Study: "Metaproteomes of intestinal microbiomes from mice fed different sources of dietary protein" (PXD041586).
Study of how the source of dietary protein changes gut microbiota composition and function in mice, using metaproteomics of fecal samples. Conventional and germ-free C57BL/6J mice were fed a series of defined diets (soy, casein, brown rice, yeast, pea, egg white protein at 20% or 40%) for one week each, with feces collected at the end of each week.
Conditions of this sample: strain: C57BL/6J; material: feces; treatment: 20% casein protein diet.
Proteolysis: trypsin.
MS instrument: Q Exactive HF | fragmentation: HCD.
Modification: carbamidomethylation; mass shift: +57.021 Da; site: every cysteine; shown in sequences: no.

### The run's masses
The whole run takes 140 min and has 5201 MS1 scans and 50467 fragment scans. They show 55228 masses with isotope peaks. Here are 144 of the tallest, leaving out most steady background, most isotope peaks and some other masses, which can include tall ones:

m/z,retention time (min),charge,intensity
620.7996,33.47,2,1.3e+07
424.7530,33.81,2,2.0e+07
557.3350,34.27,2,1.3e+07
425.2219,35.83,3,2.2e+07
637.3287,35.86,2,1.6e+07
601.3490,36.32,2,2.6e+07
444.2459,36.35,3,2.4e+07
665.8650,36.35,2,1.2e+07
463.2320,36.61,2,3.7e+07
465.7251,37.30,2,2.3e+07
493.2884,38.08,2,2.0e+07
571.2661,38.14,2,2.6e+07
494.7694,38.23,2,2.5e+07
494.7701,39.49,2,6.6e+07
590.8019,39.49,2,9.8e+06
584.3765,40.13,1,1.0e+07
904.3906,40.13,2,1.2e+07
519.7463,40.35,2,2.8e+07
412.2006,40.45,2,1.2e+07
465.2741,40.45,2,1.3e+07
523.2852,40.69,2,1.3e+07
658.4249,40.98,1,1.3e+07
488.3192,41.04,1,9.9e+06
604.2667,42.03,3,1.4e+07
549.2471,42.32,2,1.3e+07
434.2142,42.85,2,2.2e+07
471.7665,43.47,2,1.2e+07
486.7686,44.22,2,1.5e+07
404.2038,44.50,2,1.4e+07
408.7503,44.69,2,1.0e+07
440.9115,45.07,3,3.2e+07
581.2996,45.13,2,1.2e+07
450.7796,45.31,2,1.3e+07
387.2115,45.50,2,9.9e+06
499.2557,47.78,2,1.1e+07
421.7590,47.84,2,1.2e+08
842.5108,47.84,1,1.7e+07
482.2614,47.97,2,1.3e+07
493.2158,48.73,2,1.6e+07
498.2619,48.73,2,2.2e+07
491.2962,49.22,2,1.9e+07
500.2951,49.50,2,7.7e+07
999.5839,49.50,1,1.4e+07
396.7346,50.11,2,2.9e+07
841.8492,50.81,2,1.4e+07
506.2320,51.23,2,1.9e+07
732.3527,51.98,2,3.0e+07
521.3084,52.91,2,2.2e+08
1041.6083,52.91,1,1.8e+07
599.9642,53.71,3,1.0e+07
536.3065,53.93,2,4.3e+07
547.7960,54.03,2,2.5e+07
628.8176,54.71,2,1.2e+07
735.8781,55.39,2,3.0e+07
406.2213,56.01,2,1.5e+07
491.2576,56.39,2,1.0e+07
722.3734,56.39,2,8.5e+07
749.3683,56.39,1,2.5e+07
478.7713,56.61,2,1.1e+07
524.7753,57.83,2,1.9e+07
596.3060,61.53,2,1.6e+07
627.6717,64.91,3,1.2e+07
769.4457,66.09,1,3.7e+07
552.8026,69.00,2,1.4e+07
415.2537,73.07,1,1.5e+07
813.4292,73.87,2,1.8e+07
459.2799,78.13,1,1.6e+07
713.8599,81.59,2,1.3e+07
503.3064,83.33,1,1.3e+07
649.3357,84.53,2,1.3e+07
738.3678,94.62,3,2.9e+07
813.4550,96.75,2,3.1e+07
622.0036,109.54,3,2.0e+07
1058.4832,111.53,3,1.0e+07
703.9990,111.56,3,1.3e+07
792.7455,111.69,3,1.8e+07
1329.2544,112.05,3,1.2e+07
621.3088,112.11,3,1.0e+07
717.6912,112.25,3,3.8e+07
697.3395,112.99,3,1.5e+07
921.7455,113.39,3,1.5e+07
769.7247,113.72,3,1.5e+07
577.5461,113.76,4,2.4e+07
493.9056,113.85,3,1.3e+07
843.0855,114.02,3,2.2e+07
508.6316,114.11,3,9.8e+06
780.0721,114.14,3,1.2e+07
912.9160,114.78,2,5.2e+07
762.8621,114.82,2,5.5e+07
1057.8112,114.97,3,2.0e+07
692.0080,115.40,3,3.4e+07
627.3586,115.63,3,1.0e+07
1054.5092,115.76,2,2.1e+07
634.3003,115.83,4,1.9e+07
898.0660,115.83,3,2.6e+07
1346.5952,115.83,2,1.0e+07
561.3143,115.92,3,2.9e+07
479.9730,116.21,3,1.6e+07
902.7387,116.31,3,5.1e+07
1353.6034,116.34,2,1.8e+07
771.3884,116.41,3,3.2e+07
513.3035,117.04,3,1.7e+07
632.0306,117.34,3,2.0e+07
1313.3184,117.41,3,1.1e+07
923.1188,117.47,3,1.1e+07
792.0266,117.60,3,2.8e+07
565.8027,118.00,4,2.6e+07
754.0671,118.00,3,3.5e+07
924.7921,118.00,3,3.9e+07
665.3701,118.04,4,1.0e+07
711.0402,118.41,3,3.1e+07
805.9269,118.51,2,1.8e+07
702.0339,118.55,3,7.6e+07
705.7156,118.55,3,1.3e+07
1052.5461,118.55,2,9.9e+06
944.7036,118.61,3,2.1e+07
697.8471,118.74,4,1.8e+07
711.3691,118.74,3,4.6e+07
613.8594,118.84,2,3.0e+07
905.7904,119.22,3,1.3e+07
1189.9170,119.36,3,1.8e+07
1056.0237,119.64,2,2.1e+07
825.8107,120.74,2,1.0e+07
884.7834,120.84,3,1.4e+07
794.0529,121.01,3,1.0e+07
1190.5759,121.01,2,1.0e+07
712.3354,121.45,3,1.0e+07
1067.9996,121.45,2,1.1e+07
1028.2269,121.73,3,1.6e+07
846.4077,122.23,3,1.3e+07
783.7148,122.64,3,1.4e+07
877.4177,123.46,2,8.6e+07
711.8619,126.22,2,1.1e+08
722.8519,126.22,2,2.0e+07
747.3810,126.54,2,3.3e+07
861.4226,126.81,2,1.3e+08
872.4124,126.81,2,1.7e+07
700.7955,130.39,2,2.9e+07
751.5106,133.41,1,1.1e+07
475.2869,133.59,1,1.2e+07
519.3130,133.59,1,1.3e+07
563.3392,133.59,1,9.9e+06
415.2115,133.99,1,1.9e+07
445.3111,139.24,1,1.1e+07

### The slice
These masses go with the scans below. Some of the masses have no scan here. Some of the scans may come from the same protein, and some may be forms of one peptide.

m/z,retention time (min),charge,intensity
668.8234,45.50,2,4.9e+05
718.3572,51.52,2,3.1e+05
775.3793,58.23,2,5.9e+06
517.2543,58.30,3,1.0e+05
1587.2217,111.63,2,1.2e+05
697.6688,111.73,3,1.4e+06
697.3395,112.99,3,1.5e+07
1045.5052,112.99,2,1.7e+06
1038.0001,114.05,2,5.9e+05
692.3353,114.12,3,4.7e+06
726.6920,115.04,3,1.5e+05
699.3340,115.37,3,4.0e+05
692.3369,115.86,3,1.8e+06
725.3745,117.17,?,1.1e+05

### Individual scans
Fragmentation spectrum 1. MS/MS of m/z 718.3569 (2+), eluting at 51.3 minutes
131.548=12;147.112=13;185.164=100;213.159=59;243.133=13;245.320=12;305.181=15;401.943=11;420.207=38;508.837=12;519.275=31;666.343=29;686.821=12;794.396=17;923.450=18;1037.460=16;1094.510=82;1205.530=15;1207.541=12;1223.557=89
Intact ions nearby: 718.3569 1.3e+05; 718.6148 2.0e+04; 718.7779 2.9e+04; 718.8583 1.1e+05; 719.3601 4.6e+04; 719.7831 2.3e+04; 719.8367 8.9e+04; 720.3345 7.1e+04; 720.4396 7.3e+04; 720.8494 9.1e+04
Top candidate: VLEGNEQFVDSAK 0.99
From: Anionic trypsin-2 (Prss2, P07146, Mus musculus)
Assignments:
131.548=12 <none>;147.112=13 <y1>;185.164=100 <a2>;213.159=59 <b2>;243.133=13 <internal LE>;245.320=12 <none>;305.181=15 <y3>;401.943=11 <none>;420.207=38 <y4>;508.837=12 <none>;519.275=31 <y5>;666.343=29 <y6>;686.821=12 <none>;794.396=17 <y7>;923.450=18 <y8>;1037.460=16 <none>;1094.510=82 <y10>;1205.530=15 <y11-H2O>;1207.541=12 <none>;1223.557=89 <y11>

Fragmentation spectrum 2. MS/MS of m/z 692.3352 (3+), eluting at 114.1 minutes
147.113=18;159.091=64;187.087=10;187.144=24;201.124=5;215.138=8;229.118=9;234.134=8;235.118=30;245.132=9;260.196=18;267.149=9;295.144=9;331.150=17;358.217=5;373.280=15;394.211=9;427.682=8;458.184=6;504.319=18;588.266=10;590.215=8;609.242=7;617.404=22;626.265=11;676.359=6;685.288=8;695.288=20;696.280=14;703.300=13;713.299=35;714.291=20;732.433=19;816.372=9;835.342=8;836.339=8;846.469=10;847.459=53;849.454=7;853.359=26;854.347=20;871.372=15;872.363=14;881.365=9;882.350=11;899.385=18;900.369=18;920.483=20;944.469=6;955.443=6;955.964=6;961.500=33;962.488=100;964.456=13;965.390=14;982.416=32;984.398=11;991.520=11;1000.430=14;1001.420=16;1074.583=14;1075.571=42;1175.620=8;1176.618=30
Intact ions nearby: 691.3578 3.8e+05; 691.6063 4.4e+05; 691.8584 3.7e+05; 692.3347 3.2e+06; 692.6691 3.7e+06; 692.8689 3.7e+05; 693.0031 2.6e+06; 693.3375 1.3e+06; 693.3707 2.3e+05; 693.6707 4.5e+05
Top candidate: HPNYNSWTLDN[Deamidated]DIMLIK 0.98
From: Anionic trypsin-2 (Prss2, P07146, Mus musculus)
Assignments:
147.113=18 <y1>;159.091=64 <Imm-W>;187.087=10 <none>;187.144=24 <y3²⁺>;201.124=5 <internal LD-CO>;215.138=8 <internal TL>;229.118=9 <internal LD>;234.134=8 <none>;235.118=30 <b2>;245.132=9 <internal IM>;260.196=18 <y2>;267.149=9 <none>;295.144=9 <none>;331.150=17 <b3-H2O>;358.217=5 <internal IML>;373.280=15 <y3>;394.211=9 <none>;427.682=8 <none>;458.184=6 <none>;504.319=18 <y4>;588.266=10 <none>;590.215=8 <none>;609.242=7 <b5-NH3>;617.404=22 <y5>;626.265=11 <b5>;676.359=6 <none>;685.288=8 <none>;695.288=20 <b6-H2O>;696.280=14 <b6-NH3>;703.300=13 <none>;713.299=35 <b6>;714.291=20 <none>;732.433=19 <y6>;816.372=9 <none>;835.342=8 <none>;836.339=8 <none>;846.469=10 <none>;847.459=53 <y7>;849.454=7 <none>;853.359=26 <none>;854.347=20 <none>;871.372=15 <none>;872.363=14 <none>;881.365=9 <b7-H2O>;882.350=11 <b7-NH3>;899.385=18 <b7>;900.369=18 <none>;920.483=20 <none>;944.469=6 <y8-H2O>;955.443=6 <none>;955.964=6 <none>;961.500=33 <none>;962.488=100 <y8>;964.456=13 <none>;965.390=14 <none>;982.416=32 <b8-H2O>;984.398=11 <none>;991.520=11 <none>;1000.430=14 <b8>;1001.420=16 <none>;1074.583=14 <none>;1075.571=42 <y9>;1175.620=8 <none>;1176.618=30 <y10>

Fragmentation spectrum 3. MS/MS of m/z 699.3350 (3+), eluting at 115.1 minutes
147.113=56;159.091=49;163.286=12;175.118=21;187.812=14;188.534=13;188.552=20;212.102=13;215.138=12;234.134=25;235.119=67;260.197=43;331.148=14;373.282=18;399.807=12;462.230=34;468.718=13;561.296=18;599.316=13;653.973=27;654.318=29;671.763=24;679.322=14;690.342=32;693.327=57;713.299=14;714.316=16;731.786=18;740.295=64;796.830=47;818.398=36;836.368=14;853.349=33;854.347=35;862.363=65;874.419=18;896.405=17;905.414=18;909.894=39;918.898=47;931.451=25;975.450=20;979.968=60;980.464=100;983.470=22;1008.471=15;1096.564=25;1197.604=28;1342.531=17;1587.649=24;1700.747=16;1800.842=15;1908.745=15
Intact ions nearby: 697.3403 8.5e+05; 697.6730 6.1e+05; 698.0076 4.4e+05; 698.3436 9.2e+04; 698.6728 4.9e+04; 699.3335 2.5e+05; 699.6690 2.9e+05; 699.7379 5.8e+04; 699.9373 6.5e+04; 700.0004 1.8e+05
Relative to scan 2, the neutral mass is about 21.00 Da heavier. The peaks in common include scan 2's b2, b6, y1, y2 and y3. Shifted by that mass: scan 2's y8 to 983.470, y9 to 1096.564, y10 to 1197.604.
Top candidate: HPNYNSWTLDNDIMLIK and a sodium ion in place of a proton (+21.982 Da), position not fixed by the fragments 0.90
From: Anionic trypsin-2 (Prss2, P07146, Mus musculus)
Assignments:
147.113=56 <y1>;159.091=49 <Imm-W>;163.286=12 <none>;175.118=21 <none>;187.812=14 <none>;188.534=13 <none>;188.552=20 <none>;212.102=13 <internal PN>;215.138=12 <internal TL>;234.134=25 <none>;235.119=67 <b2>;260.197=43 <y2>;331.148=14 <b3-H2O>;373.282=18 <y3>;399.807=12 <none>;462.230=34 <none>;468.718=13 <none>;561.296=18 <none>;599.316=13 <y10²⁺>;653.973=27 <none>;654.318=29 <none>;671.763=24 <none>;679.322=14 <none>;690.342=32 <none>;693.327=57 <precursor-H2O³⁺>;713.299=14 <b6>;714.316=16 <none>;731.786=18 <b12-NH3²⁺>;740.295=64 <b12²⁺>;796.830=47 <b13²⁺>;818.398=36 <none>;836.368=14 <none>;853.349=33 <b14-H2O²⁺>;854.347=35 <none>;862.363=65 <b14²⁺>;874.419=18 <y14²⁺>;896.405=17 <none>;905.414=18 <none>;909.894=39 <b15-H2O²⁺>;918.898=47 <b15²⁺>;931.451=25 <y15²⁺>;975.450=20 <b16²⁺>;979.968=60 <y16²⁺>;980.464=100 <y16²⁺ iso1>;983.470=22 <y8>;1008.471=15 <none>;1096.564=25 <y9>;1197.604=28 <y10>;1342.531=17 <none>;1587.649=24 <none>;1700.747=16 <none>;1800.842=15 <none>;1908.745=15 <none>

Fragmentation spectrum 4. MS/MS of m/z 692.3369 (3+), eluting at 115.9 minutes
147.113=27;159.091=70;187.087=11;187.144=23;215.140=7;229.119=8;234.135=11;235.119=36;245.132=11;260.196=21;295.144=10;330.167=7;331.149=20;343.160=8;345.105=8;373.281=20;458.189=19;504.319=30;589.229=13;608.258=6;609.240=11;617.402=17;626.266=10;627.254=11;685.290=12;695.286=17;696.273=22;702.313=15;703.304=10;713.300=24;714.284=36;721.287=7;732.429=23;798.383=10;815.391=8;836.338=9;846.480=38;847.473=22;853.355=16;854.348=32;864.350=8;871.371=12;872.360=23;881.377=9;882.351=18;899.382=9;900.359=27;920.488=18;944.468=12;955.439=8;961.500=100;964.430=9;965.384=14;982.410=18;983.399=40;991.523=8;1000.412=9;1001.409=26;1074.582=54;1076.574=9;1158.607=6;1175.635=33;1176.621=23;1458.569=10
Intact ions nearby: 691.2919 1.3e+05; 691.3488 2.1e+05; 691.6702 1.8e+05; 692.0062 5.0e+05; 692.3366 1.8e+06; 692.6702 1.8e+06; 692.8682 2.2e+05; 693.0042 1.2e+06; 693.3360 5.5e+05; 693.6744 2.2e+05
Same precursor as scan 2, but 2 min later. A modification may sit on another residue here, which would move the fragments between the two sites. The peaks in common include that scan's b2, y1, y2, y3, y3²⁺, y4, y5 and y6.
Top candidate: HPNYN[Deamidated]SWTLDNDIMLIK 0.55 or HPN[Deamidated]YNSWTLDNDIMLIK 0.15
From: Anionic trypsin-2 (Prss2, P07146, Mus musculus), if the peptide is right
Assignments (best match):
147.113=27 <y1>;159.091=70 <Imm-W>;187.087=11 <none>;187.144=23 <y3²⁺>;215.140=7 <internal TL>;229.119=8 <internal LD>;234.135=11 <none>;235.119=36 <b2>;245.132=11 <internal IM>;260.196=21 <y2>;295.144=10 <none>;330.167=7 <internal TLD>;331.149=20 <b3-H2O>;343.160=8 <internal LDN>;345.105=8 <internal DND>;373.281=20 <y3>;458.189=19 <internal LDND>;504.319=30 <y4>;589.229=13 <none>;608.258=6 <none>;609.240=11 <b5-H2O>;617.402=17 <y5>;626.266=10 <none>;627.254=11 <b5>;685.290=12 <none>;695.286=17 <none>;696.273=22 <b6-H2O>;702.313=15 <none>;703.304=10 <none>;713.300=24 <none>;714.284=36 <b6>;721.287=7 <b12-NH3²⁺>;732.429=23 <y6>;798.383=10 <none>;815.391=8 <none>;836.338=9 <none>;846.480=38 <y7>;847.473=22 <none>;853.355=16 <none>;854.348=32 <none>;864.350=8 <none>;871.371=12 <none>;872.360=23 <none>;881.377=9 <none>;882.351=18 <b7-H2O>;899.382=9 <none>;900.359=27 <b7>;920.488=18 <none>;944.468=12 <y8-NH3>;955.439=8 <none>;961.500=100 <y8>;964.430=9 <none>;965.384=14 <none>;982.410=18 <none>;983.399=40 <b8-H2O>;991.523=8 <none>;1000.412=9 <none>;1001.409=26 <b8>;1074.582=54 <y9>;1076.574=9 <none>;1158.607=6 <y10-NH3>;1175.635=33 <y10>;1176.621=23 <none>;1458.569=10 <b12>

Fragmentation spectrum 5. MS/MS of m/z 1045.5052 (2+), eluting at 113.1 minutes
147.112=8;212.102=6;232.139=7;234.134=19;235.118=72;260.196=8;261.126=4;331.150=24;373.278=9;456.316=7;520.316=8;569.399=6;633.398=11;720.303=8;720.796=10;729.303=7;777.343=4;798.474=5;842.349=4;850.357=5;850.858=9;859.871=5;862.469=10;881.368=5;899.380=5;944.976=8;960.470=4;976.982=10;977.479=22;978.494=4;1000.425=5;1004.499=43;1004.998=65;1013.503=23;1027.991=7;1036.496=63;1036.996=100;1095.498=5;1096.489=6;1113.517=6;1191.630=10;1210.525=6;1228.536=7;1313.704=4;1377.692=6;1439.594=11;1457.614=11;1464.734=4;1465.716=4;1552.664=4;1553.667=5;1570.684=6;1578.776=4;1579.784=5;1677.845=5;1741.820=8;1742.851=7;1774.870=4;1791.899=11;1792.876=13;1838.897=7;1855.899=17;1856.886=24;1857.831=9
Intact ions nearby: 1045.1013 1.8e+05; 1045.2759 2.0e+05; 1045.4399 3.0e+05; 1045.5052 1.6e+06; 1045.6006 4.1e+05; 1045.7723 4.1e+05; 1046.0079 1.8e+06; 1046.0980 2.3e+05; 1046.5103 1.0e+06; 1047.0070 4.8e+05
Relative to scan 3, this peptide measures about 5.99 Da lighter. Shared peaks include scan 3's b2, y1, y2 and y3. Shifted by that mass, divided by the ion's charge: that scan's y8 to 977.479, y10 to 1191.630, y16²⁺ to 976.982.
Top candidate: HPNYNSWTLDNDIM[Oxidation]LIK 0.99
From: Anionic trypsin-2 (Prss2, P07146, Mus musculus)
Assignments:
147.112=8 <y1>;212.102=6 <internal PN>;232.139=7 <none>;234.134=19 <none>;235.118=72 <b2>;260.196=8 <y2>;261.126=4 <internal IM[Oxidation]>;331.150=24 <b3-H2O>;373.278=9 <y3>;456.316=7 <y4-CH4SO>;520.316=8 <y4>;569.399=6 <y5-CH4SO>;633.398=11 <y5>;720.303=8 <b12-H2O²⁺>;720.796=10 <b12-NH3²⁺>;729.303=7 <b12²⁺>;777.343=4 <b13-NH3²⁺>;798.474=5 <y7-CH4SO>;842.349=4 <none>;850.357=5 <b14-H2O²⁺>;850.858=9 <b14-NH3²⁺>;859.871=5 <none>;862.469=10 <y7>;881.368=5 <b7-H2O>;899.380=5 <b7>;944.976=8 <y16-CH4SO²⁺>;960.470=4 <y8-NH3>;976.982=10 <y16²⁺>;977.479=22 <y8>;978.494=4 <none>;1000.425=5 <b8>;1004.499=43 <none>;1004.998=65 <none>;1013.503=23 <precursor-CH4SO²⁺>;1027.991=7 <none>;1036.496=63 <precursor-H2O²⁺>;1036.996=100 <precursor-NH3²⁺>;1095.498=5 <b9-H2O>;1096.489=6 <b9-NH3>;1113.517=6 <b9>;1191.630=10 <y10>;1210.525=6 <b10-H2O>;1228.536=7 <b10>;1313.704=4 <y11-CH4SO>;1377.692=6 <y11>;1439.594=11 <b12-H2O>;1457.614=11 <b12>;1464.734=4 <y12>;1465.716=4 <none>;1552.664=4 <b13-H2O>;1553.667=5 <b13-NH3>;1570.684=6 <b13>;1578.776=4 <y13>;1579.784=5 <y13 iso1>;1677.845=5 <y14-CH4SO>;1741.820=8 <y14>;1742.851=7 <none>;1774.870=4 <none>;1791.899=11 <none>;1792.876=13 <none>;1838.897=7 <none>;1855.899=17 <y15>;1856.886=24 <none>;1857.831=9 <none>

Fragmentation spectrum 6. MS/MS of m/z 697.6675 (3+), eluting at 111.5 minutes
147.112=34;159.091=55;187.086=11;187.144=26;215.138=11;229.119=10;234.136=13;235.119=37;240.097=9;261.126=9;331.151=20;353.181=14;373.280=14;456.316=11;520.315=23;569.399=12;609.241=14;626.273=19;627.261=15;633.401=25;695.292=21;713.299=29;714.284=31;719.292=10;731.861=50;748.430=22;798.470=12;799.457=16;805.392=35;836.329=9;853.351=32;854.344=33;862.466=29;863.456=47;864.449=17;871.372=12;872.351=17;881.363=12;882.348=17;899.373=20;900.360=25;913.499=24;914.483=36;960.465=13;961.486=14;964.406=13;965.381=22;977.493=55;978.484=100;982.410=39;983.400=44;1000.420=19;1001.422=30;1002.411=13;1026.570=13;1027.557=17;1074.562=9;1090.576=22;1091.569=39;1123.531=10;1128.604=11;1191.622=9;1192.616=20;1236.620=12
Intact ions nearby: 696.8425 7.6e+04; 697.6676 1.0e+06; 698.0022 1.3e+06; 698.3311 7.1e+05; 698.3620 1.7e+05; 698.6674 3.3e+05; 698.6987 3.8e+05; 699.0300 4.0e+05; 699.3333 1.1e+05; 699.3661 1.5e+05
Compared with scan 5, the neutral mass is about 0.98 Da heavier. Shared peaks include scan 5's b2, b7, b8, y1, y3, y4 and y5. Moved by the same mass: scan 5's y7 to 863.456, y8 to 978.484, y10 to 1192.616.
Top candidate: HPNYNSWTLDN[Deamidated]DIM[Oxidation]LIK 0.95
From: Anionic trypsin-2 (Prss2, P07146, Mus musculus)
Assignments:
147.112=34 <y1>;159.091=55 <Imm-W>;187.086=11 <none>;187.144=26 <y3²⁺>;215.138=11 <internal TL>;229.119=10 <internal LD>;234.136=13 <none>;235.119=37 <b2>;240.097=9 <none>;261.126=9 <internal IM[Oxidation]>;331.151=20 <b3-H2O>;353.181=14 <none>;373.280=14 <y3>;456.316=11 <y4-CH4SO>;520.315=23 <y4>;569.399=12 <y5-CH4SO>;609.241=14 <b5-NH3>;626.273=19 <b5>;627.261=15 <none>;633.401=25 <y5>;695.292=21 <b6-H2O>;713.299=29 <b6>;714.284=31 <none>;719.292=10 <none>;731.861=50 <none>;748.430=22 <y6>;798.470=12 <none>;799.457=16 <y7-CH4SO>;805.392=35 <none>;836.329=9 <none>;853.351=32 <none>;854.344=33 <none>;862.466=29 <none>;863.456=47 <y7>;864.449=17 <none>;871.372=12 <none>;872.351=17 <none>;881.363=12 <b7-H2O>;882.348=17 <b7-NH3>;899.373=20 <b7>;900.360=25 <none>;913.499=24 <none>;914.483=36 <y8-CH4SO>;960.465=13 <y8-H2O>;961.486=14 <none>;964.406=13 <none>;965.381=22 <none>;977.493=55 <none>;978.484=100 <y8>;982.410=39 <b8-H2O>;983.400=44 <b8-NH3>;1000.420=19 <b8>;1001.422=30 <none>;1002.411=13 <none>;1026.570=13 <none>;1027.557=17 <none>;1074.562=9 <none>;1090.576=22 <none>;1091.569=39 <y9>;1123.531=10 <none>;1128.604=11 <none>;1191.622=9 <none>;1192.616=20 <y10>;1236.620=12 <none>

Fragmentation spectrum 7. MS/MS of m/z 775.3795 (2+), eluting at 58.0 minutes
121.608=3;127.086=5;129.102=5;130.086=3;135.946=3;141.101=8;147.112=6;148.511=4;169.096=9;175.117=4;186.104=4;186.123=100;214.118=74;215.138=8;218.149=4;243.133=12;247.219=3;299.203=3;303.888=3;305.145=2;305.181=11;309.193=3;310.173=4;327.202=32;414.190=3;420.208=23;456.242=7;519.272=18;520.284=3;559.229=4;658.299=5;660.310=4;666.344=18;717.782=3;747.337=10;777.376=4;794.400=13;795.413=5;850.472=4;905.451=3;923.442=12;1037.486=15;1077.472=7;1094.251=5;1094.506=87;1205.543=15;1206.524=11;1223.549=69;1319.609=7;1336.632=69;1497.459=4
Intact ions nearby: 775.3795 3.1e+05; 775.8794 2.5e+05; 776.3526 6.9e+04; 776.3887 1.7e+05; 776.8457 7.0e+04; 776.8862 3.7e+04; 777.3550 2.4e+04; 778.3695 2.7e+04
Relative to scan 1, this peptide measures about 114.05 Da heavier. Shared peaks include that scan's y3, y4, y5, y6, y7, y8, y10 and y11. Moved by the same mass: scan 1's b2 to 327.202 (b3 here).
Top candidate: NVLEGNEQFVDSAK 0.99
From: Anionic trypsin-2 (Prss2, P07146, Mus musculus)
Assignments:
121.608=3 <none>;127.086=5 <none>;129.102=5 <y1-H2O>;130.086=3 <y1-NH3>;135.946=3 <none>;141.101=8 <none>;147.112=6 <y1>;148.511=4 <none>;169.096=9 <none>;175.117=4 <none>;186.104=4 <none>;186.123=100 <a2>;214.118=74 <b2>;215.138=8 <internal LE-CO>;218.149=4 <y2>;243.133=12 <internal LE>;247.219=3 <none>;299.203=3 <a3>;303.888=3 <none>;305.145=2 <none>;305.181=11 <y3>;309.193=3 <b3-H2O>;310.173=4 <b3-NH3>;327.202=32 <b3>;414.190=3 <none>;420.208=23 <y4>;456.242=7 <b4>;519.272=18 <y5>;520.284=3 <none>;559.229=4 <none>;658.299=5 <none>;660.310=4 <y12-NH3²⁺>;666.344=18 <y6>;717.782=3 <none>;747.337=10 <none>;777.376=4 <y7-NH3>;794.400=13 <y7>;795.413=5 <none>;850.472=4 <none>;905.451=3 <none>;923.442=12 <y8>;1037.486=15 <y9>;1077.472=7 <y10-NH3>;1094.251=5 <none>;1094.506=87 <y10>;1205.543=15 <y11-H2O>;1206.524=11 <y11-NH3>;1223.549=69 <y11>;1319.609=7 <y12-NH3>;1336.632=69 <y12>;1497.459=4 <none>

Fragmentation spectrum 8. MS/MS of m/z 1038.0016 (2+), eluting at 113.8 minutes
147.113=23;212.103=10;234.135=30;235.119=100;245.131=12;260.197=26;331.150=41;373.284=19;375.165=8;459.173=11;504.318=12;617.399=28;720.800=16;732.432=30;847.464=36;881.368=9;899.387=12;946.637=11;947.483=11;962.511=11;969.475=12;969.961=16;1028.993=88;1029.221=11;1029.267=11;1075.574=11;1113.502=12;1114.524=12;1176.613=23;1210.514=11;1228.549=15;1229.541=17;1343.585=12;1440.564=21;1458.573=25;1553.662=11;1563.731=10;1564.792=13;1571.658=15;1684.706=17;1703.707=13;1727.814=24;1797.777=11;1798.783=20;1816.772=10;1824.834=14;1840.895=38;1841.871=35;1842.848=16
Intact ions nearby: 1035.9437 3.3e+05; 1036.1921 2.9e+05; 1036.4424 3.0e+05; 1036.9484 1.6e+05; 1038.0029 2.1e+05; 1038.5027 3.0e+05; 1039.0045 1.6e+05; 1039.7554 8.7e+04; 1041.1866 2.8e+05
The same neutral mass as scan 2, at another charge and at about the same time. Shared peaks include that scan's y2, y3, y4, y5, y6, y7, y9 and y10.
Top candidate: HPNYNSWTLDN[Deamidated]DIMLIK 0.99
From: Anionic trypsin-2 (Prss2, P07146, Mus musculus)
Assignments:
147.113=23 <y1>;212.103=10 <internal PN>;234.135=30 <none>;235.119=100 <b2>;245.131=12 <internal IM>;260.197=26 <y2>;331.150=41 <b3-H2O>;373.284=19 <y3>;375.165=8 <internal PNY>;459.173=11 <internal LDN[Deamidated]D>;504.318=12 <y4>;617.399=28 <y5>;720.800=16 <b12-H2O²⁺>;732.432=30 <y6>;847.464=36 <y7>;881.368=9 <b7-H2O>;899.387=12 <b7>;946.637=11 <none>;947.483=11 <none>;962.511=11 <none>;969.475=12 <y16²⁺>;969.961=16 <none>;1028.993=88 <precursor-H2O²⁺>;1029.221=11 <none>;1029.267=11 <none>;1075.574=11 <y9>;1113.502=12 <b9>;1114.524=12 <none>;1176.613=23 <y10>;1210.514=11 <b10-H2O>;1228.549=15 <b10>;1229.541=17 <none>;1343.585=12 <b11>;1440.564=21 <b12-H2O>;1458.573=25 <b12>;1553.662=11 <b13-H2O>;1563.731=10 <none>;1564.792=13 <none>;1571.658=15 <b13>;1684.706=17 <b14-H2O>;1703.707=13 <none>;1727.814=24 <none>;1797.777=11 <b15-H2O>;1798.783=20 <b15-NH3>;1816.772=10 <none>;1824.834=14 <none>;1840.895=38 <y15>;1841.871=35 <none>;1842.848=16 <none>

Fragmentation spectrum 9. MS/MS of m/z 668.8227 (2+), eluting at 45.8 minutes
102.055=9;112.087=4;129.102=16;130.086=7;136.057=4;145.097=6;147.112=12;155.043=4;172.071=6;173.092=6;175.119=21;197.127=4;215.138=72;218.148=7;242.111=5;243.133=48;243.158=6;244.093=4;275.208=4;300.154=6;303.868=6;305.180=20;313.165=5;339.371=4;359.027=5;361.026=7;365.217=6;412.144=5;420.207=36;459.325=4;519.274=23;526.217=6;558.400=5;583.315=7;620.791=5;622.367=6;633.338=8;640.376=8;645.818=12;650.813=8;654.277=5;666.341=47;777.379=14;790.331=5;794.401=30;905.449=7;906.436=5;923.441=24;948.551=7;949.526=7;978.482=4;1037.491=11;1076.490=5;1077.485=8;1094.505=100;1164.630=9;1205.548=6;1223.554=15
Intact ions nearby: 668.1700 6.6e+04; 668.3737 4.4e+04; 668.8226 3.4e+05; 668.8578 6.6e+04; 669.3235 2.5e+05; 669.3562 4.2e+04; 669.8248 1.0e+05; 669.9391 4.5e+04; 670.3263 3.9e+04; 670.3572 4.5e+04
Relative to scan 1, the neutral mass is about 99.07 Da lighter. Shared peaks include scan 1's y3, y4, y5, y6, y7, y8, y10 and y11.
Top candidate: LEGNEQFVDSAK 0.99
From: Anionic trypsin-2 (Prss2, P07146, Mus musculus)
Assignments:
102.055=9 <Imm-E>;112.087=4 <none>;129.102=16 <y1-H2O>;130.086=7 <y1-NH3>;136.057=4 <none>;145.097=6 <none>;147.112=12 <y1>;155.043=4 <none>;172.071=6 <internal GN>;173.092=6 <none>;175.119=21 <none>;197.127=4 <none>;215.138=72 <a2>;218.148=7 <y2>;242.111=5 <none>;243.133=48 <b2>;243.158=6 <none>;244.093=4 <internal NE>;275.208=4 <none>;300.154=6 <b3>;303.868=6 <none>;305.180=20 <y3>;313.165=5 <none>;339.371=4 <none>;359.027=5 <none>;361.026=7 <none>;365.217=6 <none>;412.144=5 <none>;420.207=36 <y4>;459.325=4 <none>;519.274=23 <y5>;526.217=6 <b5-NH3>;558.400=5 <none>;583.315=7 <none>;620.791=5 <none>;622.367=6 <none>;633.338=8 <none>;640.376=8 <none>;645.818=12 <none>;650.813=8 <none>;654.277=5 <none>;666.341=47 <y6>;777.379=14 <y7-NH3>;790.331=5 <none>;794.401=30 <y7>;905.449=7 <none>;906.436=5 <none>;923.441=24 <y8>;948.551=7 <none>;949.526=7 <none>;978.482=4 <none>;1037.491=11 <y9>;1076.490=5 <y10-H2O>;1077.485=8 <y10-NH3>;1094.505=100 <y10>;1164.630=9 <none>;1205.548=6 <none>;1223.554=15 <y11>

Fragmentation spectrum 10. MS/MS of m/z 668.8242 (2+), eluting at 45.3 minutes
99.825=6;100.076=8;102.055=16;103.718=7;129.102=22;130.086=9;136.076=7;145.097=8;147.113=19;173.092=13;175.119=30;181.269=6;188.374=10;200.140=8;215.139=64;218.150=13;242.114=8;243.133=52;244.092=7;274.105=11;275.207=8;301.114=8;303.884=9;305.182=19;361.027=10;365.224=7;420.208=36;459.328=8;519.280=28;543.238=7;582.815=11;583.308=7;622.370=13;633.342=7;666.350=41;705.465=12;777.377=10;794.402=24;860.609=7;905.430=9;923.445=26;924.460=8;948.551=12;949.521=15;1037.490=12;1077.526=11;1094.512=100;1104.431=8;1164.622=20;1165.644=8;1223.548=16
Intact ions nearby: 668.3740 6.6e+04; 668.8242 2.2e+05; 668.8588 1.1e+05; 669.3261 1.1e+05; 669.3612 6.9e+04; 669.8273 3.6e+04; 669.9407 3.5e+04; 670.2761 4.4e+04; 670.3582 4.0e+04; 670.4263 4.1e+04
The same precursor as scan 9 and at about the same time. The peaks in common include that scan's y4, y5, y6, y7, y8, y9, y10 and y11.
Top candidate: LEGNEQFVDSAK 0.99
From: Anionic trypsin-2 (Prss2, P07146, Mus musculus)
Assignments:
99.825=6 <none>;100.076=8 <none>;102.055=16 <Imm-E>;103.718=7 <none>;129.102=22 <y1-H2O>;130.086=9 <y1-NH3>;136.076=7 <none>;145.097=8 <none>;147.113=19 <y1>;173.092=13 <none>;175.119=30 <none>;181.269=6 <none>;188.374=10 <none>;200.140=8 <y2-H2O>;215.139=64 <a2>;218.150=13 <y2>;242.114=8 <none>;243.133=52 <b2>;244.092=7 <internal NE>;274.105=11 <internal DSA>;275.207=8 <none>;301.114=8 <internal EGN>;303.884=9 <none>;305.182=19 <y3>;361.027=10 <none>;365.224=7 <none>;420.208=36 <y4>;459.328=8 <none>;519.280=28 <y5>;543.238=7 <b5>;582.815=11 <none>;583.308=7 <none>;622.370=13 <none>;633.342=7 <none>;666.350=41 <y6>;705.465=12 <none>;777.377=10 <y7-NH3>;794.402=24 <y7>;860.609=7 <none>;905.430=9 <y8-H2O>;923.445=26 <y8>;924.460=8 <none>;948.551=12 <none>;949.521=15 <none>;1037.490=12 <y9>;1077.526=11 <none>;1094.512=100 <y10>;1104.431=8 <none>;1164.622=20 <none>;1165.644=8 <none>;1223.548=16 <y11>

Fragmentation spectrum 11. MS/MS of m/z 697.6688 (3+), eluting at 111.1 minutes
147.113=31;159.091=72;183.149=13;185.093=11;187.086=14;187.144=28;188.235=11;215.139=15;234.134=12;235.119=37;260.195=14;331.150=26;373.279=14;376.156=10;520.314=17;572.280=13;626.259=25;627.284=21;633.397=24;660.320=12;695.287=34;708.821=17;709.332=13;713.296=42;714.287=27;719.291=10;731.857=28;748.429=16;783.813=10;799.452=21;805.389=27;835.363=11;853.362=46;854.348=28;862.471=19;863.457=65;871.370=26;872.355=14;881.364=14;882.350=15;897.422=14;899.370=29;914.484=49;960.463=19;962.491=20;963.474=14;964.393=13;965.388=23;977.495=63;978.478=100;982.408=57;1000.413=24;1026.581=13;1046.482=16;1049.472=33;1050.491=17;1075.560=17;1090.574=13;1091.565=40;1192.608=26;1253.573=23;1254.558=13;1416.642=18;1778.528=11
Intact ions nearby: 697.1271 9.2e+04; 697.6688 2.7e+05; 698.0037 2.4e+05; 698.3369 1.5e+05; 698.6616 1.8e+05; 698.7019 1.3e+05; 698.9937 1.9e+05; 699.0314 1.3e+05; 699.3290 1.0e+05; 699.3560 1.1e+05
The same precursor as scan 6 and at about the same time. Shared peaks include that scan's y3²⁺, y4, y5, y6, y7, y8, y9 and y10.
Top candidate: HPNYNSWTLDN[Deamidated]DIM[Oxidation]LIK 0.95
From: Anionic trypsin-2 (Prss2, P07146, Mus musculus)
Assignments:
147.113=31 <y1>;159.091=72 <Imm-W>;183.149=13 <none>;185.093=11 <none>;187.086=14 <none>;187.144=28 <y3²⁺>;188.235=11 <none>;215.139=15 <internal TL>;234.134=12 <none>;235.119=37 <b2>;260.195=14 <y2>;331.150=26 <b3-H2O>;373.279=14 <y3>;376.156=10 <none>;520.314=17 <y4>;572.280=13 <none>;626.259=25 <b5>;627.284=21 <none>;633.397=24 <y5>;660.320=12 <none>;695.287=34 <b6-H2O>;708.821=17 <none>;709.332=13 <none>;713.296=42 <b6>;714.287=27 <none>;719.291=10 <none>;731.857=28 <none>;748.429=16 <y6>;783.813=10 <none>;799.452=21 <y7-CH4SO>;805.389=27 <none>;835.363=11 <none>;853.362=46 <none>;854.348=28 <none>;862.471=19 <none>;863.457=65 <y7>;871.370=26 <none>;872.355=14 <none>;881.364=14 <b7-H2O>;882.350=15 <b7-NH3>;897.422=14 <none>;899.370=29 <b7>;914.484=49 <y8-CH4SO>;960.463=19 <y8-H2O>;962.491=20 <none>;963.474=14 <none>;964.393=13 <none>;965.388=23 <none>;977.495=63 <none>;978.478=100 <y8>;982.408=57 <b8-H2O>;1000.413=24 <b8>;1026.581=13 <none>;1046.482=16 <none>;1049.472=33 <none>;1050.491=17 <none>;1075.560=17 <none>;1090.574=13 <none>;1091.565=40 <y9>;1192.608=26 <y10>;1253.573=23 <none>;1254.558=13 <none>;1416.642=18 <none>;1778.528=11 <none>

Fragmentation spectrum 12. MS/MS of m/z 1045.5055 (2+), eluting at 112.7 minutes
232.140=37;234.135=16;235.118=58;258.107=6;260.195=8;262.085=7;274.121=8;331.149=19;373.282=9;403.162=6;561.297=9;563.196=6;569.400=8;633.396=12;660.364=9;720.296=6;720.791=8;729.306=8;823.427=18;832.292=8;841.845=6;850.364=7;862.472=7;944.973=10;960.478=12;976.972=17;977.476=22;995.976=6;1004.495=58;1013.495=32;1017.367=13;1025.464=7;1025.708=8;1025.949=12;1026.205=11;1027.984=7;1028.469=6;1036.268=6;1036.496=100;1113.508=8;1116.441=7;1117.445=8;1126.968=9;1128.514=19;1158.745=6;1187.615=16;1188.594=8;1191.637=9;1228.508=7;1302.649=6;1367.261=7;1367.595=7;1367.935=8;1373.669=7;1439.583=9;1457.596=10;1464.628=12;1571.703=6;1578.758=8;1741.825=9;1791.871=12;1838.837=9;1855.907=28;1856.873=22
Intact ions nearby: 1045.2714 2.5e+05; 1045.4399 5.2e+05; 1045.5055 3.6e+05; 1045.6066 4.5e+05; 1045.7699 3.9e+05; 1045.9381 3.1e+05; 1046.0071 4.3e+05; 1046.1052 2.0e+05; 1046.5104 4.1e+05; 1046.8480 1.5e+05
Same precursor as scan 5 and at about the same time. Recurring here: scan 5's y3, y5, y7, y10, y13, y14, y15 and y16²⁺.
Top candidate: HPNYNSWTLDNDIM[Oxidation]LIK 0.99
From: Anionic trypsin-2 (Prss2, P07146, Mus musculus)
Assignments:
232.140=37 <none>;234.135=16 <none>;235.118=58 <b2>;258.107=6 <none>;260.195=8 <y2>;262.085=7 <none>;274.121=8 <none>;331.149=19 <b3-H2O>;373.282=9 <y3>;403.162=6 <none>;561.297=9 <none>;563.196=6 <none>;569.400=8 <y5-CH4SO>;633.396=12 <y5>;660.364=9 <none>;720.296=6 <b12-H2O²⁺>;720.791=8 <b12-NH3²⁺>;729.306=8 <b12²⁺>;823.427=18 <none>;832.292=8 <none>;841.845=6 <none>;850.364=7 <b14-H2O²⁺>;862.472=7 <y7>;944.973=10 <y16-CH4SO²⁺>;960.478=12 <y8-NH3>;976.972=17 <y16²⁺>;977.476=22 <y16²⁺ iso1>;995.976=6 <none>;1004.495=58 <none>;1013.495=32 <precursor-CH4SO²⁺>;1017.367=13 <none>;1025.464=7 <none>;1025.708=8 <none>;1025.949=12 <none>;1026.205=11 <none>;1027.984=7 <none>;1028.469=6 <none>;1036.268=6 <none>;1036.496=100 <precursor-H2O²⁺>;1113.508=8 <b9>;1116.441=7 <none>;1117.445=8 <none>;1126.968=9 <none>;1128.514=19 <none>;1158.745=6 <none>;1187.615=16 <none>;1188.594=8 <none>;1191.637=9 <y10>;1228.508=7 <none>;1302.649=6 <none>;1367.261=7 <none>;1367.595=7 <none>;1367.935=8 <none>;1373.669=7 <none>;1439.583=9 <b12-H2O>;1457.596=10 <b12>;1464.628=12 <none>;1571.703=6 <none>;1578.758=8 <y13>;1741.825=9 <y14>;1791.871=12 <none>;1838.837=9 <y15-NH3>;1855.907=28 <y15>;1856.873=22 <none>

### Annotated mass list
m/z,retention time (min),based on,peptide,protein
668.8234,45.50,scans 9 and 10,LEGNEQFVDSAK,Prss2
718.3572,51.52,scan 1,VLEGNEQFVDSAK,Prss2
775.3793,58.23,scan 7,NVLEGNEQFVDSAK,Prss2
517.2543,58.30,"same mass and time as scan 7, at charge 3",NVLEGNEQFVDSAK,Prss2
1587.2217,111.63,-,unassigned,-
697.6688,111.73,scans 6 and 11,HPNYNSWTLDN[Deamidated]DIM[Oxidation]LIK,Prss2
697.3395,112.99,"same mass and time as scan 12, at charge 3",HPNYNSWTLDNDIM[Oxidation]LIK,Prss2
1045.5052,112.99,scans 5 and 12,HPNYNSWTLDNDIM[Oxidation]LIK,Prss2
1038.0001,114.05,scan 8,HPNYNSWTLDN[Deamidated]DIMLIK,Prss2
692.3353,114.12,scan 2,HPNYNSWTLDN[Deamidated]DIMLIK,Prss2
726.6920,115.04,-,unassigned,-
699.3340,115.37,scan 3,"HPNYNSWTLDNDIMLIK plus a sodium ion in place of a proton (+21.982 Da), site not determined",Prss2
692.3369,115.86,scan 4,HPNYN[Deamidated]SWTLDNDIMLIK (uncertain),"Prss2, if the peptide is right"
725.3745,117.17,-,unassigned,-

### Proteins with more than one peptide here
- Scans 1, 2, 3, 5, 6, 7, 8, 9, 10, 11 and 12: 4 peptides of Anionic trypsin-2 (Prss2, P07146, Mus musculus). These scans cover residues 79-92 and 96-112 of its 246 residues. Scan 4 may belong here too.